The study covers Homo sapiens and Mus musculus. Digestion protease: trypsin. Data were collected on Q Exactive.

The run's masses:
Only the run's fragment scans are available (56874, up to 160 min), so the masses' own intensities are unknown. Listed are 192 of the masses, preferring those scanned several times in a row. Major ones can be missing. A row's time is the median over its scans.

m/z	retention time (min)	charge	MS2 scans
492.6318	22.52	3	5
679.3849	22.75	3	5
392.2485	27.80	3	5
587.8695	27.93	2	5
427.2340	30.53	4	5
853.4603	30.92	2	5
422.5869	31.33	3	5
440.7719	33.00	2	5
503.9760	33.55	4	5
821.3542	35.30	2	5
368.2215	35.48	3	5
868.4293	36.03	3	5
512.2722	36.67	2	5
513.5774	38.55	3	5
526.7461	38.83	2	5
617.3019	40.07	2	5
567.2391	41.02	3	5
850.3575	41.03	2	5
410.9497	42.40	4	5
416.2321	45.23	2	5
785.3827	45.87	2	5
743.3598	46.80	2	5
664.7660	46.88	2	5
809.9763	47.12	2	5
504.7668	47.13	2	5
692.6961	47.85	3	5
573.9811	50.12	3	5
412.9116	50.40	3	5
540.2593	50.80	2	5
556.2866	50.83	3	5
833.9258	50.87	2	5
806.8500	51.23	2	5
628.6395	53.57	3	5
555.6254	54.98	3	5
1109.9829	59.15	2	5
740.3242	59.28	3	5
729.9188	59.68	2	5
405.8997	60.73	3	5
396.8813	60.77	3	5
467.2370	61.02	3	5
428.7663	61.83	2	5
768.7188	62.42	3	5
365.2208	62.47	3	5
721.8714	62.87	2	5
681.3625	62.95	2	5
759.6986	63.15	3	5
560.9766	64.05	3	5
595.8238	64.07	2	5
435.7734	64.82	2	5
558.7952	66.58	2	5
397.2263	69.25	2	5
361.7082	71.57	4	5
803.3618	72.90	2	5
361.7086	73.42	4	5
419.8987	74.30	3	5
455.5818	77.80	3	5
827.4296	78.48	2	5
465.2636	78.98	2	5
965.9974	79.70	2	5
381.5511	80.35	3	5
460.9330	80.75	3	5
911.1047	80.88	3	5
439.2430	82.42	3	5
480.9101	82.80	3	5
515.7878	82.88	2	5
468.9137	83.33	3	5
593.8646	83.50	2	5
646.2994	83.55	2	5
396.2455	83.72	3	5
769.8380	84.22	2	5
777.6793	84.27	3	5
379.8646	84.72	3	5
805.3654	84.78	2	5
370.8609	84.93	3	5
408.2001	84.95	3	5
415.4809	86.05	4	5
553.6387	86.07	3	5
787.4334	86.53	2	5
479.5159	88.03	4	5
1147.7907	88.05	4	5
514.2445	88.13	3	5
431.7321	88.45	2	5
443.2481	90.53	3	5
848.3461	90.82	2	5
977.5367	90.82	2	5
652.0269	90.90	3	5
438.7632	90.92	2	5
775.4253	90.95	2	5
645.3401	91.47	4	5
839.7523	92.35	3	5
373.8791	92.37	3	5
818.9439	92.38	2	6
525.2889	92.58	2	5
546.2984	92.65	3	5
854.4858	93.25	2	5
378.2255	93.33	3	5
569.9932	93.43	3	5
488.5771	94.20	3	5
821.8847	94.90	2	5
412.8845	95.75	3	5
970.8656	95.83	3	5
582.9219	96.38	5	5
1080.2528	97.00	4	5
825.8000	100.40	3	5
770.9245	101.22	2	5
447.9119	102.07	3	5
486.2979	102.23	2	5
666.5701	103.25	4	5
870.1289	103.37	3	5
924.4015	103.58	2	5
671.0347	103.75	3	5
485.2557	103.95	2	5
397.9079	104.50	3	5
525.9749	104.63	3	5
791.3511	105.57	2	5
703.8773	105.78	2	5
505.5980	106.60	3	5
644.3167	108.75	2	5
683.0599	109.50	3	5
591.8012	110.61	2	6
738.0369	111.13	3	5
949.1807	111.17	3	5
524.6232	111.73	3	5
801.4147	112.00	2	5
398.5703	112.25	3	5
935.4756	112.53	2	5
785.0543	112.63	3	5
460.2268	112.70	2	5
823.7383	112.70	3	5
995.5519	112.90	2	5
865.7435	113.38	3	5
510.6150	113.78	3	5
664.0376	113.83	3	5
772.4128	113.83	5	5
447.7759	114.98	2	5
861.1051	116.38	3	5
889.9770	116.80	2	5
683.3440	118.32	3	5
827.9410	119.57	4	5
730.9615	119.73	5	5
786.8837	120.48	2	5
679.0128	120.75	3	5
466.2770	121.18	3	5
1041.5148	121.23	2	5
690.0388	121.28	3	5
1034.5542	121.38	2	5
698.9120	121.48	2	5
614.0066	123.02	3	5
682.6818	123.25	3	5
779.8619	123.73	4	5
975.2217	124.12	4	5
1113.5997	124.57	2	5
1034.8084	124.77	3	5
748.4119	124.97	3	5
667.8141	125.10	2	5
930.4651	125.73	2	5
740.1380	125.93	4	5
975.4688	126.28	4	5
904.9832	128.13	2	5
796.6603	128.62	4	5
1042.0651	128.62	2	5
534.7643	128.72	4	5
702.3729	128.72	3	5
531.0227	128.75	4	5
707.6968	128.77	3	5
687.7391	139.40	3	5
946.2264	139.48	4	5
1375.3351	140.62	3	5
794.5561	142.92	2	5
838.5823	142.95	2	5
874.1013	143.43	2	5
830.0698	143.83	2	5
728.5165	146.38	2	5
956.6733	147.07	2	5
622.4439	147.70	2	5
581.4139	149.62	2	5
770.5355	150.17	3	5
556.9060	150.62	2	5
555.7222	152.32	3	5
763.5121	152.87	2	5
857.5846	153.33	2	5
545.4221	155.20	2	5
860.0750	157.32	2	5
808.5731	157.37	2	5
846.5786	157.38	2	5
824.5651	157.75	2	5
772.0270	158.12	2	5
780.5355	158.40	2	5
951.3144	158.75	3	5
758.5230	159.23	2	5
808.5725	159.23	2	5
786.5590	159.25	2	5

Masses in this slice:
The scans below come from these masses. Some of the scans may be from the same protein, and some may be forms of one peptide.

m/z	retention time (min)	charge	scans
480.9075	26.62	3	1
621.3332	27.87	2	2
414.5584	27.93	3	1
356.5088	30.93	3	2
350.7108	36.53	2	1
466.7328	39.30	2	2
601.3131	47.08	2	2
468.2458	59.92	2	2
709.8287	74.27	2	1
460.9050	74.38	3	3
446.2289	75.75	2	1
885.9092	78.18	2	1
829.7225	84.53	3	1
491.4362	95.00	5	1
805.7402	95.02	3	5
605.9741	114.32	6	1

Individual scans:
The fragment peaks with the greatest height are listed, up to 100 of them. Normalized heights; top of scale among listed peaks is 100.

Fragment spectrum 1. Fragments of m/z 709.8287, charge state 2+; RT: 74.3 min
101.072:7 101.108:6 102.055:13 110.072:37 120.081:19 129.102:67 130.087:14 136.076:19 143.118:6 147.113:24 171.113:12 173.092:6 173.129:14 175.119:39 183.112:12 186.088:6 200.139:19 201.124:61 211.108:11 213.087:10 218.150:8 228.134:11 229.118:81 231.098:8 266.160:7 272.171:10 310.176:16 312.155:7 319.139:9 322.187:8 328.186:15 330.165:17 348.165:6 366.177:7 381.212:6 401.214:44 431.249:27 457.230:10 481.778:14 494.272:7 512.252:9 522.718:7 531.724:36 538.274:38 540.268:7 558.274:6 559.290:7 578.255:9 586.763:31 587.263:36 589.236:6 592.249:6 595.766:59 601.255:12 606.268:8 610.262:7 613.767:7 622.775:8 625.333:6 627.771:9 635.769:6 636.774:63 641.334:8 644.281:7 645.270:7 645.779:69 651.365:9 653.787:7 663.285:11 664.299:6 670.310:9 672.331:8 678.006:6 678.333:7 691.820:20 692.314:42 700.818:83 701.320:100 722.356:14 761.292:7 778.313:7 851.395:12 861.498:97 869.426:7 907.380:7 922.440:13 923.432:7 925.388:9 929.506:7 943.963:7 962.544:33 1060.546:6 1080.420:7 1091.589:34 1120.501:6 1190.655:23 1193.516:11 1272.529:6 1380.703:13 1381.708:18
Possible peptides:
#1 LDHKFDLMYAK + a calcium ion in place of two protons (+37.947 Da) (site open) [fairly confident, 90%]
From: Tubulin alpha-1A chain (TUBA1A, Q71U36) (or a close relative)
Assignments:
m/z 147.113: y1
m/z 218.150: y2
m/z 381.212: y3
m/z 512.252: y4
m/z 625.333: y5
m/z 778.313: y6
m/z 925.388: y7
m/z 595.766: y9++
m/z 229.118: b2
m/z 366.177: b3
m/z 494.272: b4
m/z 641.334: b5
m/z 601.255: b9++
m/z 1272.529: b10
m/z 636.774: b10++
m/z 129.102: y1-H2O
m/z 130.087: y1-NH3
m/z 200.139: y2-H2O
m/z 761.292: y6-NH3
m/z 907.380: y7-H2O
m/z 586.763: y9-H2O++
m/z 587.263: y9-NH3++
m/z 644.281: y10-H2O++
m/z 211.108: b2-H2O
m/z 348.165: b3-H2O
m/z 592.249: b9-H2O++
m/z 627.771: b10-H2O++
m/z 201.124: a2
m/z 700.818: prec-H2O++
m/z 701.320: prec-NH3++
m/z 266.160: internal HK
m/z 101.108: immonium K
m/z 110.072: immonium H
m/z 120.081: immonium F
m/z 136.076: immonium Y

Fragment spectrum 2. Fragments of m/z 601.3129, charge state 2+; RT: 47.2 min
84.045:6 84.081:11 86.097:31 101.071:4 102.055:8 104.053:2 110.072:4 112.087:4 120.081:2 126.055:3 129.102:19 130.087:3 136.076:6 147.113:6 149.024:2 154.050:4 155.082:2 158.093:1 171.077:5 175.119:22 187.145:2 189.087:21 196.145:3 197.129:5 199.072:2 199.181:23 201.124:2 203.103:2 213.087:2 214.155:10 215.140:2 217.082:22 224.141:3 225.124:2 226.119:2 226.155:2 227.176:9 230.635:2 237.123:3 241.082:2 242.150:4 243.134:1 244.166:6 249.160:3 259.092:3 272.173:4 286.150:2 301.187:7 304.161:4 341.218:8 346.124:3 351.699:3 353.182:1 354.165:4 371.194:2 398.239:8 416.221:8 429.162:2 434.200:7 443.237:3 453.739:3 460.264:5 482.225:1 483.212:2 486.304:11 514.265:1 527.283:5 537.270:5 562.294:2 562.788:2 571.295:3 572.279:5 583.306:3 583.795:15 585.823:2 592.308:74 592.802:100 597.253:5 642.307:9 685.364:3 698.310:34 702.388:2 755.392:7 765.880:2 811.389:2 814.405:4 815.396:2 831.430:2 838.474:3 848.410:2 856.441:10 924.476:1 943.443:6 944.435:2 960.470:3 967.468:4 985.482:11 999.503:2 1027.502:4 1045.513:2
Possible peptides:
#1 QLEELERER [confident, 99%]
From: Periplakin (PPL, O60437)
Assignments:
m/z 175.119: y1
m/z 304.161: y2
m/z 460.264: y3
m/z 702.388: y5
m/z 351.699: y5++
m/z 831.430: y6
m/z 416.221: y6++
m/z 960.470: y7
m/z 242.150: b2
m/z 371.194: b3
m/z 1027.502: b8
m/z 514.265: b8++
m/z 158.093: y1-NH3
m/z 286.150: y2-H2O
m/z 443.237: y3-NH3
m/z 571.295: y4-H2O
m/z 572.279: y4-NH3
m/z 685.364: y5-NH3
m/z 814.405: y6-NH3
m/z 943.443: y7-NH3
m/z 224.141: b2-H2O
m/z 225.124: b2-NH3
m/z 353.182: b3-H2O
m/z 354.165: b3-NH3
m/z 482.225: b4-H2O
m/z 483.212: b4-NH3
m/z 101.071: a1
m/z 214.155: a2
m/z 592.308: prec-H2O++
m/z 592.802: prec-NH3++
m/z 215.140: internal LE-CO
m/z 241.082: internal EE-H2O
m/z 243.134: internal LE
m/z 259.092: internal EE
m/z 84.045: immonium E-H2O
m/z 86.097: immonium L/I
m/z 102.055: immonium E
m/z 112.087: immonium R-NH3

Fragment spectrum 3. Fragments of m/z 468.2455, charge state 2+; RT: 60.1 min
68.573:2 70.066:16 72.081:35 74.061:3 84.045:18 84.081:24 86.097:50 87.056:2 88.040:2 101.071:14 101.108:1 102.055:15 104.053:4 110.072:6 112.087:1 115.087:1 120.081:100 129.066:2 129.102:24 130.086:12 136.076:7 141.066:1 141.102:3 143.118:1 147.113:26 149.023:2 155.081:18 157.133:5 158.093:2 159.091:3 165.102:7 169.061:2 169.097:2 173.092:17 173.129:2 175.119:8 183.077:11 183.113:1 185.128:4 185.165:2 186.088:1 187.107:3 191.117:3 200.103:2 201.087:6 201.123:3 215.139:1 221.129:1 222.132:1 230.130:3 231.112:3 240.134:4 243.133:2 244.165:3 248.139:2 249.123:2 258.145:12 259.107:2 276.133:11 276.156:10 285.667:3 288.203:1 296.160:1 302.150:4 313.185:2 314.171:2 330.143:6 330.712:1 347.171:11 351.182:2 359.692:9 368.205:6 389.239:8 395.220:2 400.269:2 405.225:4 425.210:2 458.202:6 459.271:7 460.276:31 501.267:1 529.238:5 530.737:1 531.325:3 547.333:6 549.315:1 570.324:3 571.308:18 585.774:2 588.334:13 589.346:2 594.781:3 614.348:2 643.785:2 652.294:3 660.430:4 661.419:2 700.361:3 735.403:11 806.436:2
Possible peptides:
#1 EAFQALEK [confident, 99%]
From: Twinfilin-1 (TWF1, Q12792)
Assignments:
m/z 147.113: y1
m/z 276.156: y2
m/z 389.239: y3
m/z 460.276: y4
m/z 588.334: y5
m/z 735.403: y6
m/z 368.205: y6++
m/z 806.436: y7
m/z 201.087: b2
m/z 129.102: y1-H2O
m/z 130.086: y1-NH3
m/z 258.145: y2-H2O
m/z 570.324: y5-H2O
m/z 571.308: y5-NH3
m/z 285.667: y5-H2O++
m/z 359.692: y6-NH3++
m/z 183.077: b2-H2O
m/z 330.143: b3-H2O
m/z 458.202: b4-H2O
m/z 529.238: b5-H2O
m/z 102.055: a1
m/z 173.092: a2
m/z 157.133: internal AL-CO
m/z 185.128: internal AL
m/z 200.103: internal QA
m/z 215.139: internal LE-CO
m/z 243.133: internal LE
m/z 248.139: internal FQ-CO
m/z 276.133: internal FQ
m/z 296.160: internal ALE-H2O
m/z 313.185: internal QAL
m/z 314.171: internal ALE
m/z 347.171: internal AFQ
m/z 84.045: immonium E-H2O
m/z 84.081: immonium K-NH3
m/z 86.097: immonium L/I
m/z 101.071: immonium Q
m/z 101.108: immonium K
m/z 120.081: immonium F

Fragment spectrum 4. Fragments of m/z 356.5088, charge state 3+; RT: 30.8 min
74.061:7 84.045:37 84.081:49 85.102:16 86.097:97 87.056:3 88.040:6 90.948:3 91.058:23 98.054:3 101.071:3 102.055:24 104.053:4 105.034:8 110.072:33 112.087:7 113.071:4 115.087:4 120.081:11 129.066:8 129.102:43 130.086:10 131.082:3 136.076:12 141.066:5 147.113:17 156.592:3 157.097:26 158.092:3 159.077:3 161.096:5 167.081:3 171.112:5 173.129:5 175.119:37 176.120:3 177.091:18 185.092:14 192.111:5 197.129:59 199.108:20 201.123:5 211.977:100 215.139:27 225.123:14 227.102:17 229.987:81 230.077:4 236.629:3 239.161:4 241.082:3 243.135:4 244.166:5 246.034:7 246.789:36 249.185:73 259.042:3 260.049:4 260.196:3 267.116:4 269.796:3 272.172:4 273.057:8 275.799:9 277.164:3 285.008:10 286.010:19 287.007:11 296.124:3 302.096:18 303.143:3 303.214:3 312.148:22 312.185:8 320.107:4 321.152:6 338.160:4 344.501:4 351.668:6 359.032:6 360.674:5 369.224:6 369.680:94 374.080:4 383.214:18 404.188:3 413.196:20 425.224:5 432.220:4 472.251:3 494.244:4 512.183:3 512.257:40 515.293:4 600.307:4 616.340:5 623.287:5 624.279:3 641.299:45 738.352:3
Possible peptides:
#1 ELSPEEAHR [confident, 99%]
From: Periplakin (PPL, O60437)
Assignments:
m/z 175.119: y1
m/z 156.592: y2++
m/z 383.214: y3
m/z 192.111: y3++
m/z 512.257: y4
m/z 641.299: y5
m/z 321.152: y5++
m/z 738.352: y6
m/z 369.680: y6++
m/z 246.789: y6+++
m/z 413.196: y7++
m/z 275.799: y7+++
m/z 243.135: b2
m/z 158.092: y1-NH3
m/z 494.244: y4-H2O
m/z 623.287: y5-H2O
m/z 624.279: y5-NH3
m/z 312.148: y5-H2O++
m/z 360.674: y6-H2O++
m/z 404.188: y7-H2O++
m/z 225.123: b2-H2O
m/z 102.055: a1
m/z 215.139: a2
m/z 84.045: immonium E-H2O
m/z 86.097: immonium L/I
m/z 110.072: immonium H
m/z 112.087: immonium R-NH3
m/z 176.120: y1 isotope

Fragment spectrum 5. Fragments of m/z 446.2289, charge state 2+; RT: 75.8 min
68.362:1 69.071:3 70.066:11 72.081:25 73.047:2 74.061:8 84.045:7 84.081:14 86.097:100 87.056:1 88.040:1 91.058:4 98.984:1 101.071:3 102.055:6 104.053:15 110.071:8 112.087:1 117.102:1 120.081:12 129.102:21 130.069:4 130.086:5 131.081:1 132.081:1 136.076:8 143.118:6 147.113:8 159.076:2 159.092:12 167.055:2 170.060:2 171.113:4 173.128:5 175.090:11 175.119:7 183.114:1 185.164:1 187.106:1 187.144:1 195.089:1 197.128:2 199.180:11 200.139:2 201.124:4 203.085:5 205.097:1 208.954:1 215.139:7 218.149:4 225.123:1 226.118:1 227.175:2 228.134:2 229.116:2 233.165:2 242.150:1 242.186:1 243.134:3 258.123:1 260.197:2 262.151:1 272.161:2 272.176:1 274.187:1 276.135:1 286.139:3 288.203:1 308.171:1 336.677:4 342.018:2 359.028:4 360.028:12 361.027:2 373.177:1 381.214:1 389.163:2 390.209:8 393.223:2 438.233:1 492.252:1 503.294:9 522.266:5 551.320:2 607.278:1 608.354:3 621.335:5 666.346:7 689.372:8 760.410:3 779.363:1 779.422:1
Possible peptides:
#1 MAWLSQR [confident, 98%]
From: Metastasis-associated in colon cancer protein 1 (MACC1, Q6ZN28)
Assignments:
m/z 175.119: y1
m/z 390.209: y3
m/z 503.294: y4
m/z 689.372: y5
m/z 760.410: y6
m/z 203.085: b2
m/z 389.163: b3
m/z 336.677: y5-NH3++
m/z 175.090: a2
m/z 84.045: immonium Q-NH3
m/z 86.097: immonium L/I
m/z 101.071: immonium Q
m/z 104.053: immonium M
m/z 112.087: immonium R-NH3
m/z 159.092: immonium W
Probably co-isolated: IIDLGYAK/2 at m/z 446.76, with y1 147.113, y2 218.149, b2 227.175, y3 381.214, y4 438.233, y5 551.320, y6 666.346

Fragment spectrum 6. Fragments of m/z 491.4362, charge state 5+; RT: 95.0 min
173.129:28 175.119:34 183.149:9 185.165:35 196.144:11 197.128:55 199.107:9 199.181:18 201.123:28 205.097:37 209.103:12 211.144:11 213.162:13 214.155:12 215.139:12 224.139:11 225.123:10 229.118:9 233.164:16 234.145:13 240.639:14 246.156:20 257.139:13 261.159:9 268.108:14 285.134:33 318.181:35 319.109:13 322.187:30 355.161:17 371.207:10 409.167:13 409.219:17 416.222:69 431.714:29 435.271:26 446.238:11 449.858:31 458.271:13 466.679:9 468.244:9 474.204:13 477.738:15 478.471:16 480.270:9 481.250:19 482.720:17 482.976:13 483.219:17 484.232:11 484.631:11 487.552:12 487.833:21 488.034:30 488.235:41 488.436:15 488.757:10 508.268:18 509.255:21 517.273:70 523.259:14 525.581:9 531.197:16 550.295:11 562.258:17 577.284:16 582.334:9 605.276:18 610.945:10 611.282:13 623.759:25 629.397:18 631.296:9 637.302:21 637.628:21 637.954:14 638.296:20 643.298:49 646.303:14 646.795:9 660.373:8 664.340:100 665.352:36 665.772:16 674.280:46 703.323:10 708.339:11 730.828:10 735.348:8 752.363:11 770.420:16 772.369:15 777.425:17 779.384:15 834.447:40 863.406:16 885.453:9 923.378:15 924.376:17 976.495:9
Possible peptides:
#1 QLFHPEQLITGKEDAANNYAR + a calcium ion in place of two protons (+37.947 Da) (site open) [fairly confident, 90%]
From: Tubulin alpha-1A chain (TUBA1A, Q71U36) (or a close relative)
Assignments:
m/z 175.119: y1
m/z 246.156: y2
m/z 409.219: y3
m/z 523.259: y4
m/z 637.302: y5
m/z 708.339: y6
m/z 779.384: y7
m/z 466.679: y8++
m/z 531.197: y9++
m/z 623.759: y11++
m/z 674.280: y12++
m/z 449.858: y12+++
m/z 730.828: y13++
m/z 487.552: y13+++
m/z 610.945: y16+++
m/z 643.298: y17+++
m/z 752.363: b6
m/z 665.772: y12-NH3++
m/z 224.139: b2-H2O
m/z 225.123: b2-NH3
m/z 371.207: b3-H2O
m/z 508.268: b4-H2O
m/z 509.255: b4-NH3
m/z 735.348: b6-NH3
m/z 863.406: b7-NH3
m/z 431.714: b7-H2O++
m/z 976.495: b8-NH3
m/z 214.155: a2
m/z 487.833: prec-H2O^5
m/z 488.034: prec-NH3^5
m/z 355.161: internal PEQ
m/z 468.244: internal PEQL
m/z 488.235: prec-NH3^5 isotope
m/z 488.436: prec-NH3^5 2nd isotope
m/z 611.282: y16+++ isotope

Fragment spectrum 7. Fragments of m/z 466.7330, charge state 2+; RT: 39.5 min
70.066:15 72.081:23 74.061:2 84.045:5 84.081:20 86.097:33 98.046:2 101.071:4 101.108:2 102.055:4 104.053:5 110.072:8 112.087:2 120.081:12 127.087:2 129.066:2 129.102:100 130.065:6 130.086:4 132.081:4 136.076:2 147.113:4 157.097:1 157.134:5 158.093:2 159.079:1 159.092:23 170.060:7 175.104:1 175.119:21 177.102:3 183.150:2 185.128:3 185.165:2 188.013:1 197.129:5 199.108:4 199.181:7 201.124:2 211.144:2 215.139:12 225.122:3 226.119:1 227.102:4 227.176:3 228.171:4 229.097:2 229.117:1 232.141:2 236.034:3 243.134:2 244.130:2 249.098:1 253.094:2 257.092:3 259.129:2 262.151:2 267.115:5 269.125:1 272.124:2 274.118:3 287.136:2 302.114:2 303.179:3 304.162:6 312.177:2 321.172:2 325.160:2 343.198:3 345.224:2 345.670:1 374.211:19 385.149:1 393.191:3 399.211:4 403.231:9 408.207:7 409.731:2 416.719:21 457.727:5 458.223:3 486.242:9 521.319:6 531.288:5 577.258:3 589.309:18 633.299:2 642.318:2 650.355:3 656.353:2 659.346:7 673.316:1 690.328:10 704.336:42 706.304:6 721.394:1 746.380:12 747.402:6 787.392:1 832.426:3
Possible peptides:
#1 WSQQVER [fairly confident, 90%]
#2 LDAFSHSR [doubtful, 5%]
Another sequence also explains some of the peaks.
Assignments for the first candidate:
m/z 175.119: y1
m/z 304.162: y2
m/z 403.231: y3
m/z 531.288: y4
m/z 659.346: y5
m/z 746.380: y6
m/z 274.118: b2
m/z 158.093: y1-NH3
m/z 287.136: y2-NH3
m/z 642.318: y5-NH3
m/z 321.172: y5-H2O++
m/z 385.149: b3-NH3
m/z 457.727: prec-H2O++
m/z 458.223: prec-NH3++
m/z 72.081: immonium V
m/z 84.045: immonium E-H2O
m/z 101.071: immonium Q
m/z 102.055: immonium E
m/z 112.087: immonium R-NH3
m/z 159.092: immonium W
Probably co-isolated: VKDWVER/2 at m/z 466.25, with b2 228.171, b3 343.198, y4 589.309, y5 704.336, y6 832.426

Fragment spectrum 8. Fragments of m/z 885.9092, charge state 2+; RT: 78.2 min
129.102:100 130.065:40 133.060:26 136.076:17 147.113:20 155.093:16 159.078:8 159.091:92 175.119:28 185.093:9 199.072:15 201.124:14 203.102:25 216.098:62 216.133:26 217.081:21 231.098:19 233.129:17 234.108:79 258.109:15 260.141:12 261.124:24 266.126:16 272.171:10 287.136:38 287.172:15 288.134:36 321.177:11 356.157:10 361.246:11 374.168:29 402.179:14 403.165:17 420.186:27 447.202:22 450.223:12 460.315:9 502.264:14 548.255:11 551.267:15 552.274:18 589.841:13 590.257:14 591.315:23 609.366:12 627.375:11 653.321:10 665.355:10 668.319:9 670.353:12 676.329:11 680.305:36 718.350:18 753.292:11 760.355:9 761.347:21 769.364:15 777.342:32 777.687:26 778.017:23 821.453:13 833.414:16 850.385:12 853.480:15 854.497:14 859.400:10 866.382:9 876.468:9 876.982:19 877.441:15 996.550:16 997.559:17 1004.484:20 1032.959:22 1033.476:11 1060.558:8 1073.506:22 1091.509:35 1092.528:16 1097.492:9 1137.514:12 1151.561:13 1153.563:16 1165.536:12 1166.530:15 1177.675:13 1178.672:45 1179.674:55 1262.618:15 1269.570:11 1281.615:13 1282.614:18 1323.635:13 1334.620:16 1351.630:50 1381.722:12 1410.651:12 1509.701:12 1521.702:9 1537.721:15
Possible peptides:
#1 SQASKPAYGNSPYWTN [confident, 99%]
From: Ubiquitin-associated protein 2 (UBAP2, Q5T6F2)
Assignments:
m/z 133.060: y1
m/z 234.108: y2
m/z 420.186: y3
m/z 680.305: y5
m/z 1269.570: y11
m/z 216.098: b2
m/z 287.136: b3
m/z 374.168: b4
m/z 502.264: b5
m/z 670.353: b7
m/z 833.414: b8
m/z 1004.484: b10
m/z 1091.509: b11
m/z 1351.630: b13
m/z 676.329: b13++
m/z 1537.721: b14
m/z 769.364: b14++
m/z 217.081: y2-NH3
m/z 402.179: y3-H2O
m/z 403.165: y3-NH3
m/z 199.072: b2-NH3
m/z 356.157: b4-H2O
m/z 653.321: b7-NH3
m/z 1073.506: b11-H2O
m/z 1334.620: b13-NH3
m/z 760.355: b14-H2O++
m/z 1323.635: a13
m/z 287.172: internal ASK
m/z 447.202: internal PYW
m/z 548.255: internal PYWT
m/z 590.257: internal PAYGNS
m/z 136.076: immonium Y
m/z 159.091: immonium W

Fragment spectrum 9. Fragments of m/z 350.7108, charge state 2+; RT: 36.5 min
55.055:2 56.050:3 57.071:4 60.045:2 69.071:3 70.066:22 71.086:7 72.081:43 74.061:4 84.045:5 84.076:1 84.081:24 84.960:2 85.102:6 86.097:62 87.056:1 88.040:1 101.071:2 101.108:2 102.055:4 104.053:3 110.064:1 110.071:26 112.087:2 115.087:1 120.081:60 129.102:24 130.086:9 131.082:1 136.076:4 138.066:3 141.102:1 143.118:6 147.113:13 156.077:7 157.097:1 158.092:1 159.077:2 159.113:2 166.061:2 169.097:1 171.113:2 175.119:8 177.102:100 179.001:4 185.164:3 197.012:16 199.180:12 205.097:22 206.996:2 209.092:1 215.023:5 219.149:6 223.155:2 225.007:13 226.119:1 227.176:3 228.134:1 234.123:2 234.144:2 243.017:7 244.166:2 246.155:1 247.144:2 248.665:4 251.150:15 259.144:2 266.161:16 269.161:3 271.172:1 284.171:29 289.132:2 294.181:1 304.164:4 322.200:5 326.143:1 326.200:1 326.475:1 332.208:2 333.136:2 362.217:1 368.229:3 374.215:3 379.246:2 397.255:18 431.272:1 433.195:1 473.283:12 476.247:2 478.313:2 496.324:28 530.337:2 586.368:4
Possible peptides:
#1 VAGVQAR [tentative, 40%]
From: Tensin-1 (TNS1, Q9HBL0), if the peptide is right
Assignments:
m/z 175.119: y1
m/z 246.155: y2
m/z 374.215: y3
m/z 473.283: y4
m/z 171.113: b2
m/z 228.134: b3
m/z 158.092: y1-NH3
m/z 143.118: a2
m/z 72.081: immonium V
m/z 84.045: immonium Q-NH3
m/z 101.071: immonium Q
m/z 112.087: immonium R-NH3

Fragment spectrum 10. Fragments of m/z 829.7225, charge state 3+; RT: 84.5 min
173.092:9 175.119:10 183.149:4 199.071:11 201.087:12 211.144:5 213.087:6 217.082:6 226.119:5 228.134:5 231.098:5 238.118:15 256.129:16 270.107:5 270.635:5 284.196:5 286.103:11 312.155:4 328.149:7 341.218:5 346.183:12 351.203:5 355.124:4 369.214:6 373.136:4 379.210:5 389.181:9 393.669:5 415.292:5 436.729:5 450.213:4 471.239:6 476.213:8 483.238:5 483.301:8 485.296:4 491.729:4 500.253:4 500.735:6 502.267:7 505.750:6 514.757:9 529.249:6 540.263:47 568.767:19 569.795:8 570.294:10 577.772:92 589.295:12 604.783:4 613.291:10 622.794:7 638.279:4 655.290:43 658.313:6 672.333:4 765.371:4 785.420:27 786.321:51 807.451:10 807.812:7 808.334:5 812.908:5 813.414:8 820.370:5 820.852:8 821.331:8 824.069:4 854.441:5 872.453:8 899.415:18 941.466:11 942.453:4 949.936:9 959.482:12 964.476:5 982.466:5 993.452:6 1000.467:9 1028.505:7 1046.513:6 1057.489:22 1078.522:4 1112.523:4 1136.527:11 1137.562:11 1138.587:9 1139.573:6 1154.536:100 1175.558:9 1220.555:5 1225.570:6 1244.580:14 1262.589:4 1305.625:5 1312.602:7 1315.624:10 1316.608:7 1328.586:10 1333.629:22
Possible peptides:
#1 IPYQSPVSSSESAPGTIMN[Deamidated]GHGGGR [fairly confident, 95%]
From: Ubiquitin-associated protein 2 (UBAP2, Q5T6F2)
Assignments:
m/z 175.119: y1
m/z 346.183: y4
m/z 483.238: y5
m/z 540.263: y6
m/z 270.635: y6++
m/z 655.290: y7
m/z 328.149: y7++
m/z 393.669: y8++
m/z 899.415: y9
m/z 450.213: y9++
m/z 1000.467: y10
m/z 500.735: y10++
m/z 1057.489: y11
m/z 529.249: y11++
m/z 1154.536: y12
m/z 577.772: y12++
m/z 1225.570: y13
m/z 613.291: y13++
m/z 1312.602: y14
m/z 949.936: y20++
m/z 993.452: y21++
m/z 211.144: b2
m/z 502.267: b4
m/z 589.295: b5
m/z 785.420: b7
m/z 872.453: b8
m/z 959.482: b9
m/z 1046.513: b10
m/z 1175.558: b11
m/z 1262.589: b12
m/z 1333.629: b13
m/z 491.729: y10-H2O++
m/z 1136.527: y12-H2O
m/z 568.767: y12-H2O++
m/z 604.783: y13-NH3++
m/z 854.441: b8-H2O
m/z 941.466: b9-H2O
m/z 942.453: b9-NH3
m/z 1028.505: b10-H2O
m/z 1244.580: b12-H2O
m/z 1315.624: b13-H2O
m/z 1316.608: b13-NH3
m/z 183.149: a2
m/z 1305.625: a13
m/z 199.071: internal SE-H2O
m/z 217.082: internal SE
m/z 226.119: internal APG
m/z 238.118: internal SAP-H2O
m/z 256.129: internal SAP
m/z 369.214: internal PGTI
m/z 389.181: internal PYQ
m/z 476.213: internal PYQS
m/z 500.253: internal PGTIM
m/z 672.333: internal PYQSPV

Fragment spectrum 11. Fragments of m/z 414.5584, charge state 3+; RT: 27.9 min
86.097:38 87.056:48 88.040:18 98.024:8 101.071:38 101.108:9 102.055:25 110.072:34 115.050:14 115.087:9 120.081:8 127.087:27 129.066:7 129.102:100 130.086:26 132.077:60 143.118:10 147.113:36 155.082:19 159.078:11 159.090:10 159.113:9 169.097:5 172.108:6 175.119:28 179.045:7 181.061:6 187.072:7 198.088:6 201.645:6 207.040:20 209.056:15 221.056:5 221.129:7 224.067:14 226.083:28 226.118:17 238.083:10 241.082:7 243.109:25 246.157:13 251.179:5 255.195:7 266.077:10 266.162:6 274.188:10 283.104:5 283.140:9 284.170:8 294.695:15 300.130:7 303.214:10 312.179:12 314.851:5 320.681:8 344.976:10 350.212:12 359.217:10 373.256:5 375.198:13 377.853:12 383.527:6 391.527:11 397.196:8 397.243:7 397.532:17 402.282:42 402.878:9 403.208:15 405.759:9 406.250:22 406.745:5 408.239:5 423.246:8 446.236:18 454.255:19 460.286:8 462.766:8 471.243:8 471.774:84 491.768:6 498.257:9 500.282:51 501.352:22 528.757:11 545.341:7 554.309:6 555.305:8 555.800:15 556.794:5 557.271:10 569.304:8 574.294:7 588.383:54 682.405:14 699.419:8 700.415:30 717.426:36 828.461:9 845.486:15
Possible peptides:
#1 NQGPQESVVRK [confident, 99%]
From: Periplakin (PPL, O60437)
Assignments:
m/z 147.113: y1
m/z 303.214: y2
m/z 402.282: y3
m/z 201.645: y3++
m/z 501.352: y4
m/z 251.179: y4++
m/z 588.383: y5
m/z 294.695: y5++
m/z 717.426: y6
m/z 359.217: y6++
m/z 845.486: y7
m/z 423.246: y7++
m/z 471.774: y8++
m/z 314.851: y8+++
m/z 500.282: y9++
m/z 243.109: b2
m/z 300.130: b3
m/z 129.102: y1-H2O
m/z 130.086: y1-NH3
m/z 699.419: y6-H2O
m/z 350.212: y6-H2O++
m/z 828.461: y7-NH3
m/z 462.766: y8-H2O++
m/z 491.768: y9-NH3++
m/z 555.305: y10-H2O++
m/z 555.800: y10-NH3++
m/z 226.083: b2-NH3
m/z 283.104: b3-NH3
m/z 87.056: a1
m/z 283.140: internal QGP
m/z 101.071: immonium Q
m/z 101.108: immonium K
m/z 102.055: immonium E

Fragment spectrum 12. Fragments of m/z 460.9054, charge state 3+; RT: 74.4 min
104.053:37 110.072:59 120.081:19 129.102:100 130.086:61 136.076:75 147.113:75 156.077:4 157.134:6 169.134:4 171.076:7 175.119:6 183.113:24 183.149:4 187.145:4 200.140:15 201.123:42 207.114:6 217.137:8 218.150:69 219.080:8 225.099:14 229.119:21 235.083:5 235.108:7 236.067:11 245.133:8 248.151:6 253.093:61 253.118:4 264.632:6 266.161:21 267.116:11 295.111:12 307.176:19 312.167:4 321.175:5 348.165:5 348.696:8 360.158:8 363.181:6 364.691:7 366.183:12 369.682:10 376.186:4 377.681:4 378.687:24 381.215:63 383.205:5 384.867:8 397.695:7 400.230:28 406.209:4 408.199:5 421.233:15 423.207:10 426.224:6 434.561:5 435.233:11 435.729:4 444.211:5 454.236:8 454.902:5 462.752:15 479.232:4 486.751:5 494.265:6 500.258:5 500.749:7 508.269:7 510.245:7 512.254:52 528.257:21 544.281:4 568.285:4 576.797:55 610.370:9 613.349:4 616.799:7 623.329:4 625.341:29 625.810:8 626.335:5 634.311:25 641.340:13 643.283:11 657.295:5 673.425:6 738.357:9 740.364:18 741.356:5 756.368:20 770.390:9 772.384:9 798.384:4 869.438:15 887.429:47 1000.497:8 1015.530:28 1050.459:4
Relative to scan 1, the neutral mass is about 37.95 Da lighter. Shared peaks include scan 1's b2, b5, y1, y2, y3, y4 and y5. Moved by the same mass, divided by the ion's charge: scan 1's y6 to 740.364, y7 to 887.429, y9++ to 576.797.
Possible peptides:
#1 LDHKFDLMYAK [confident, 99%]
From: Tubulin alpha-1A chain (TUBA1A, Q71U36) (or a close relative)
Assignments:
m/z 147.113: y1
m/z 218.150: y2
m/z 381.215: y3
m/z 512.254: y4
m/z 625.341: y5
m/z 740.364: y6
m/z 887.429: y7
m/z 1015.530: y8
m/z 508.269: y8++
m/z 576.797: y9++
m/z 384.867: y9+++
m/z 634.311: y10++
m/z 423.207: y10+++
m/z 229.119: b2
m/z 641.340: b5
m/z 321.175: b5++
m/z 756.368: b6
m/z 378.687: b6++
m/z 435.233: b7++
m/z 1000.497: b8
m/z 500.749: b8++
m/z 129.102: y1-H2O
m/z 130.086: y1-NH3
m/z 200.140: y2-H2O
m/z 568.285: y9-NH3++
m/z 348.165: b3-H2O
m/z 623.329: b5-H2O
m/z 312.167: b5-H2O++
m/z 738.357: b6-H2O
m/z 369.682: b6-H2O++
m/z 426.224: b7-H2O++
m/z 201.123: a2
m/z 613.349: a5
m/z 454.902: prec-H2O+++
m/z 207.114: internal YA-CO
m/z 217.137: internal LM-CO
m/z 225.099: internal DH-CO
m/z 235.108: internal YA
m/z 245.133: internal LM
m/z 253.093: internal DH
m/z 266.161: internal HK
m/z 267.116: internal MY-CO
m/z 295.111: internal MY
m/z 360.158: internal DLM
m/z 376.186: internal FDL
m/z 408.199: internal LMY
m/z 479.232: internal LMYA
m/z 528.257: internal DHKF
m/z 104.053: immonium M
m/z 110.072: immonium H
m/z 120.081: immonium F
m/z 136.076: immonium Y

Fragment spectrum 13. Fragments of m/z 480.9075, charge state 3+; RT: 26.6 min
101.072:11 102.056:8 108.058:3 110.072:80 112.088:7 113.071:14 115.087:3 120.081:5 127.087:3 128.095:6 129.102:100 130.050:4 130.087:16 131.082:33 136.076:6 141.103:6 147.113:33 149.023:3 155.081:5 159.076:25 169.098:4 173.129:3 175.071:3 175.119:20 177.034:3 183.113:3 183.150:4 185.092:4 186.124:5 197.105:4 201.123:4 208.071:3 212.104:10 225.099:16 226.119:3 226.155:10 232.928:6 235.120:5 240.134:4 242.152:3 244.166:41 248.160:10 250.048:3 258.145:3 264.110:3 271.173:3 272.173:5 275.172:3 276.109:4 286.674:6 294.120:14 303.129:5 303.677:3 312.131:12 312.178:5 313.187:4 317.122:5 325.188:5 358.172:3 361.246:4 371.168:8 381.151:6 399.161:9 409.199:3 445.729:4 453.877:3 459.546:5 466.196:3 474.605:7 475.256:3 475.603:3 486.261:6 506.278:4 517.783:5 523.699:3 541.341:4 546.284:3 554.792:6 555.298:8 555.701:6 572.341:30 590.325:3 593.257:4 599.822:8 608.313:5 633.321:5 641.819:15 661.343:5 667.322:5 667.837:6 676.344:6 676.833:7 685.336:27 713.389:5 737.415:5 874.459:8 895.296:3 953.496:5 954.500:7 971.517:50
Possible peptides:
#1 ASSSHPSSQPNLTK [confident, 99%]
From: SUMO-interacting motif-containing protein 1 (SIMC1, Q8NDZ2)
Assignments:
m/z 147.113: y1
m/z 248.160: y2
m/z 361.246: y3
m/z 572.341: y5
m/z 286.674: y5++
m/z 874.459: y8
m/z 971.517: y9
m/z 486.261: y9++
m/z 554.792: y10++
m/z 641.819: y12++
m/z 685.336: y13++
m/z 159.076: b2
m/z 129.102: y1-H2O
m/z 130.087: y1-NH3
m/z 953.496: y9-H2O
m/z 954.500: y9-NH3
m/z 546.284: y10-NH3++
m/z 676.833: y13-NH3++
m/z 131.082: a2
m/z 175.071: internal SS
m/z 185.092: internal PS
m/z 197.105: internal SH-CO
m/z 212.104: internal PN
m/z 225.099: internal SH
m/z 226.119: internal QP
m/z 235.120: internal HP
m/z 294.120: internal SSH-H2O
m/z 303.129: internal SSQ
m/z 312.131: internal SSH
m/z 325.188: internal PNL
m/z 399.161: internal SSSH
m/z 101.072: immonium Q
m/z 110.072: immonium H
m/z 555.298: y10++ isotope

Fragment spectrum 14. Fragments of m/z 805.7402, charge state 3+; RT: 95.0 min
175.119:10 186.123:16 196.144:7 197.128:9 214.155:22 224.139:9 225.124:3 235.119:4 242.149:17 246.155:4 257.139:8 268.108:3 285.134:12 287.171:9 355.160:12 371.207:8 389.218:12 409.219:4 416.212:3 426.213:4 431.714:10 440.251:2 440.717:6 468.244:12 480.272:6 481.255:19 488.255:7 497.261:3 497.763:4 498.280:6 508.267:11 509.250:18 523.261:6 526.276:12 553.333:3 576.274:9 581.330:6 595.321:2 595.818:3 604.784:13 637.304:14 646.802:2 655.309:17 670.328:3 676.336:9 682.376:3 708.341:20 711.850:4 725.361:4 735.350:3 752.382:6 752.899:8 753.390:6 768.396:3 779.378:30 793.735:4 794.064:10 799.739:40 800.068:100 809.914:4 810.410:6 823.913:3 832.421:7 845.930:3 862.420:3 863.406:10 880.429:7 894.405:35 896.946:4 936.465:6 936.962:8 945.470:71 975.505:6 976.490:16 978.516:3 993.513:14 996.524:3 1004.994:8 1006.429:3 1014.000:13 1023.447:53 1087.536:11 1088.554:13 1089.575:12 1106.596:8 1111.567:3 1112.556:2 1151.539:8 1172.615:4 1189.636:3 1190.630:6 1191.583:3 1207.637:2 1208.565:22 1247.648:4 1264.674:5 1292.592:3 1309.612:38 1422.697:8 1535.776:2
Relative to scan 6, this peptide measures about 37.95 Da lighter. Shared peaks include scan 6's y1, y2, y3, y4, y5, y6 and y7. Moved by the same mass, divided by the ion's charge: scan 6's y11++ to 604.784, y12++ to 655.309, y13++ to 711.850.
Possible peptides:
#1 QLFHPEQLITGKEDAANNYAR [confident, 99%]
From: Tubulin alpha-1A chain (TUBA1A, Q71U36) (or a close relative)
Assignments:
m/z 175.119: y1
m/z 246.155: y2
m/z 409.219: y3
m/z 523.261: y4
m/z 637.304: y5
m/z 708.341: y6
m/z 779.378: y7
m/z 894.405: y8
m/z 1023.447: y9
m/z 1151.539: y10
m/z 576.274: y10++
m/z 1208.565: y11
m/z 604.784: y11++
m/z 1309.612: y12
m/z 655.309: y12++
m/z 1422.697: y13
m/z 711.850: y13++
m/z 1535.776: y14
m/z 768.396: y14++
m/z 832.421: y15++
m/z 896.946: y16++
m/z 945.470: y17++
m/z 1014.000: y18++
m/z 676.336: y18+++
m/z 1087.536: y19++
m/z 725.361: y19+++
m/z 242.149: b2
m/z 389.218: b3
m/z 526.276: b4
m/z 880.429: b7
m/z 440.717: b7++
m/z 993.513: b8
m/z 497.261: b8++
m/z 1106.596: b9
m/z 1207.637: b10
m/z 1264.674: b11
m/z 1006.429: y9-NH3
m/z 1292.592: y12-NH3
m/z 646.802: y12-NH3++
m/z 823.913: y15-NH3++
m/z 936.465: y17-H2O++
m/z 936.962: y17-NH3++
m/z 1004.994: y18-H2O++
m/z 224.139: b2-H2O
m/z 225.124: b2-NH3
m/z 371.207: b3-H2O
m/z 508.267: b4-H2O
m/z 509.250: b4-NH3
m/z 735.350: b6-NH3
m/z 862.420: b7-H2O
m/z 863.406: b7-NH3
m/z 431.714: b7-H2O++
m/z 975.505: b8-H2O
m/z 976.490: b8-NH3
m/z 488.255: b8-H2O++
m/z 1089.575: b9-NH3
m/z 1189.636: b10-H2O
m/z 595.321: b10-H2O++
m/z 595.818: b10-NH3++
m/z 1247.648: b11-NH3
m/z 752.899: b13-NH3++
m/z 809.914: b14-H2O++
m/z 810.410: b14-NH3++
m/z 845.930: b15-NH3++
m/z 214.155: a2
m/z 498.280: a4
m/z 799.739: prec-H2O+++
m/z 800.068: prec-NH3+++
m/z 186.123: internal GK
m/z 235.119: internal HP
m/z 257.139: internal FH-CO
m/z 285.134: internal FH
m/z 287.171: internal TGK
m/z 355.160: internal PEQ
m/z 416.212: internal TGKE
m/z 468.244: internal PEQL
m/z 581.330: internal PEQLI
m/z 682.376: internal PEQLIT
m/z 497.763: b8++ isotope

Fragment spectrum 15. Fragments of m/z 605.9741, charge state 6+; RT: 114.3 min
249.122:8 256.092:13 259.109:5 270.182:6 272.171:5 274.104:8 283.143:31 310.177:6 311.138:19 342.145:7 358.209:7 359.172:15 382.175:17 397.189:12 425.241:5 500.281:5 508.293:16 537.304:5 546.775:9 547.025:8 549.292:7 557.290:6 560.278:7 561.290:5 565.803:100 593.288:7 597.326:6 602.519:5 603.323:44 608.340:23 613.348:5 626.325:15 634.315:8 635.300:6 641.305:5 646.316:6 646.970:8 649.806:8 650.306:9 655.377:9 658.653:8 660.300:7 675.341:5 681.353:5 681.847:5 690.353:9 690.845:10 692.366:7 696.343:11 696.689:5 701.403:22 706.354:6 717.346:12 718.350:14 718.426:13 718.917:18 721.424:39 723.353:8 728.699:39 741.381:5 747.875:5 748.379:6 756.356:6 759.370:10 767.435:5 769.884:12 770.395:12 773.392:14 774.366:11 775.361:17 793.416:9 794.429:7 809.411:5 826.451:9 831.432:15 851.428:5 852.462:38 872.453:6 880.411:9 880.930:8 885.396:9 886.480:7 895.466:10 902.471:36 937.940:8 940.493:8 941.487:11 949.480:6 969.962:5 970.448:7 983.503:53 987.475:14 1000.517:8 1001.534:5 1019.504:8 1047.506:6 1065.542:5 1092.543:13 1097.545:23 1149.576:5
Possible peptides:
#1 LDKLNNQSFGTDLPLVDHQVEEHNIFHNEVK isolated at M+1 [fairly confident, 90%]
From: Periplakin (PPL, O60437)
Assignments:
m/z 626.325: y5
m/z 773.392: y6
m/z 886.480: y7
m/z 1000.517: y8
m/z 747.875: y12++
m/z 937.940: y15++
m/z 987.475: y16++
m/z 658.653: y16+++
m/z 696.343: y17+++
m/z 1092.543: y18++
m/z 728.699: y18+++
m/z 983.503: y8-NH3
m/z 681.353: b6-NH3
m/z 809.411: b7-NH3
m/z 895.466: b8-H2O
m/z 748.379: y12++ isotope

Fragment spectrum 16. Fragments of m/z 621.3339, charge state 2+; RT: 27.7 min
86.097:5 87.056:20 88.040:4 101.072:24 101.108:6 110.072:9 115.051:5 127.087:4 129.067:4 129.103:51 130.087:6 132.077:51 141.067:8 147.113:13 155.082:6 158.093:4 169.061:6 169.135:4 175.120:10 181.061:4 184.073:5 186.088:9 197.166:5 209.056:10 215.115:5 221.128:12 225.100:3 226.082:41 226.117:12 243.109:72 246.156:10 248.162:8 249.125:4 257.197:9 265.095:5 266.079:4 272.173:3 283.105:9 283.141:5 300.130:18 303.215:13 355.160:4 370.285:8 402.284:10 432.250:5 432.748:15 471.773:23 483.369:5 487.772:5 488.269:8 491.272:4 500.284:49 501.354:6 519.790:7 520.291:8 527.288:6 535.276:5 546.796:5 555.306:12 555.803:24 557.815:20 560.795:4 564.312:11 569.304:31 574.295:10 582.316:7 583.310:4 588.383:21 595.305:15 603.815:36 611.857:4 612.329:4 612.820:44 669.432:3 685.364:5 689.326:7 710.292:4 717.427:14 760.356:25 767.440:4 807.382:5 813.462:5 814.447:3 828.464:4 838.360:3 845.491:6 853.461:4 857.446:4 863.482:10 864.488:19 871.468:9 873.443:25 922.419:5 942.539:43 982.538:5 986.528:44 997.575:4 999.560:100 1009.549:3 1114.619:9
The same neutral mass as scan 11, at another charge and at about the same time. Shared peaks include scan 11's y2, y3, y4, y5, y6, y7, y8++ and y9++.
Possible peptides:
#1 NQGPQESVVRK [confident, 99%]
From: Periplakin (PPL, O60437)
Assignments:
m/z 147.113: y1
m/z 303.215: y2
m/z 402.284: y3
m/z 501.354: y4
m/z 588.383: y5
m/z 717.427: y6
m/z 845.491: y7
m/z 942.539: y8
m/z 471.773: y8++
m/z 999.560: y9
m/z 500.284: y9++
m/z 564.312: y10++
m/z 243.109: b2
m/z 300.130: b3
m/z 129.103: y1-H2O
m/z 130.087: y1-NH3
m/z 828.464: y7-NH3
m/z 982.538: y9-NH3
m/z 555.306: y10-H2O++
m/z 555.803: y10-NH3++
m/z 225.100: b2-H2O
m/z 226.082: b2-NH3
m/z 283.105: b3-NH3
m/z 922.419: b9-NH3
m/z 87.056: a1
m/z 215.115: a2
m/z 612.329: prec-H2O++
m/z 612.820: prec-NH3++
m/z 127.087: internal GP-CO
m/z 155.082: internal GP
m/z 158.093: internal QG-CO
m/z 186.088: internal QG
m/z 226.117: internal PQ
m/z 283.141: internal QGP
m/z 355.160: internal PQE
m/z 101.072: immonium Q
m/z 101.108: immonium K

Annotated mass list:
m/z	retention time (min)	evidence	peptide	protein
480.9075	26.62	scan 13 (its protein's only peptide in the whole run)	ASSSHPSSQPNLTK	SIMC1 (rests on one peptide)
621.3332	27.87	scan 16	NQGPQESVVRK	PPL
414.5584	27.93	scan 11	NQGPQESVVRK	PPL
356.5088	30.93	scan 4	ELSPEEAHR	PPL
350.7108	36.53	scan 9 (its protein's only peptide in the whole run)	VAGVQAR (only a guess)	TNS1, if the peptide is right (rests on one peptide)
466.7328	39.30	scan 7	WSQQVER	-
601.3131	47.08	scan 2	QLEELERER	PPL
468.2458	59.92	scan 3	EAFQALEK	TWF1
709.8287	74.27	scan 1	LDHKFDLMYAK + a calcium ion in place of two protons (+37.947 Da) (site open)	TUBA1A (or a close relative)
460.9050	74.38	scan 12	LDHKFDLMYAK	TUBA1A (or a close relative)
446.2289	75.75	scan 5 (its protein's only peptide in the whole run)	MAWLSQR	MACC1 (rests on one peptide)
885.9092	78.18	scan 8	SQASKPAYGNSPYWTN	UBAP2
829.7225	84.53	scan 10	IPYQSPVSSSESAPGTIMN[Deamidated]GHGGGR	UBAP2
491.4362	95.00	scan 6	QLFHPEQLITGKEDAANNYAR with a calcium ion in place of two protons (+37.947 Da) (unlocalised)	TUBA1A (or a close relative)
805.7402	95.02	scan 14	QLFHPEQLITGKEDAANNYAR	TUBA1A (or a close relative)
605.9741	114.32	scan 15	LDKLNNQSFGTDLPLVDHQVEEHNIFHNEVK isolated at M+1	PPL

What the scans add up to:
- Scans 1, 6, 12 and 14: 2 peptides of Tubulin alpha-1A chain (TUBA1A, Q71U36). These scans cover residues 85-105 and 391-401 of its 451 residues. Each could also come from a close relative.
- Scans 2, 4, 11, 15 and 16: 4 peptides of Periplakin (PPL, O60437). These scans cover residues 146-176, 925-935, 1402-1410 and 1668-1676 of its 1756 residues.
- Scans 8 and 10: 2 peptides of Ubiquitin-associated protein 2 (UBAP2, Q5T6F2). These scans cover residues 626-650 and 1104-1119 of its 1119 residues.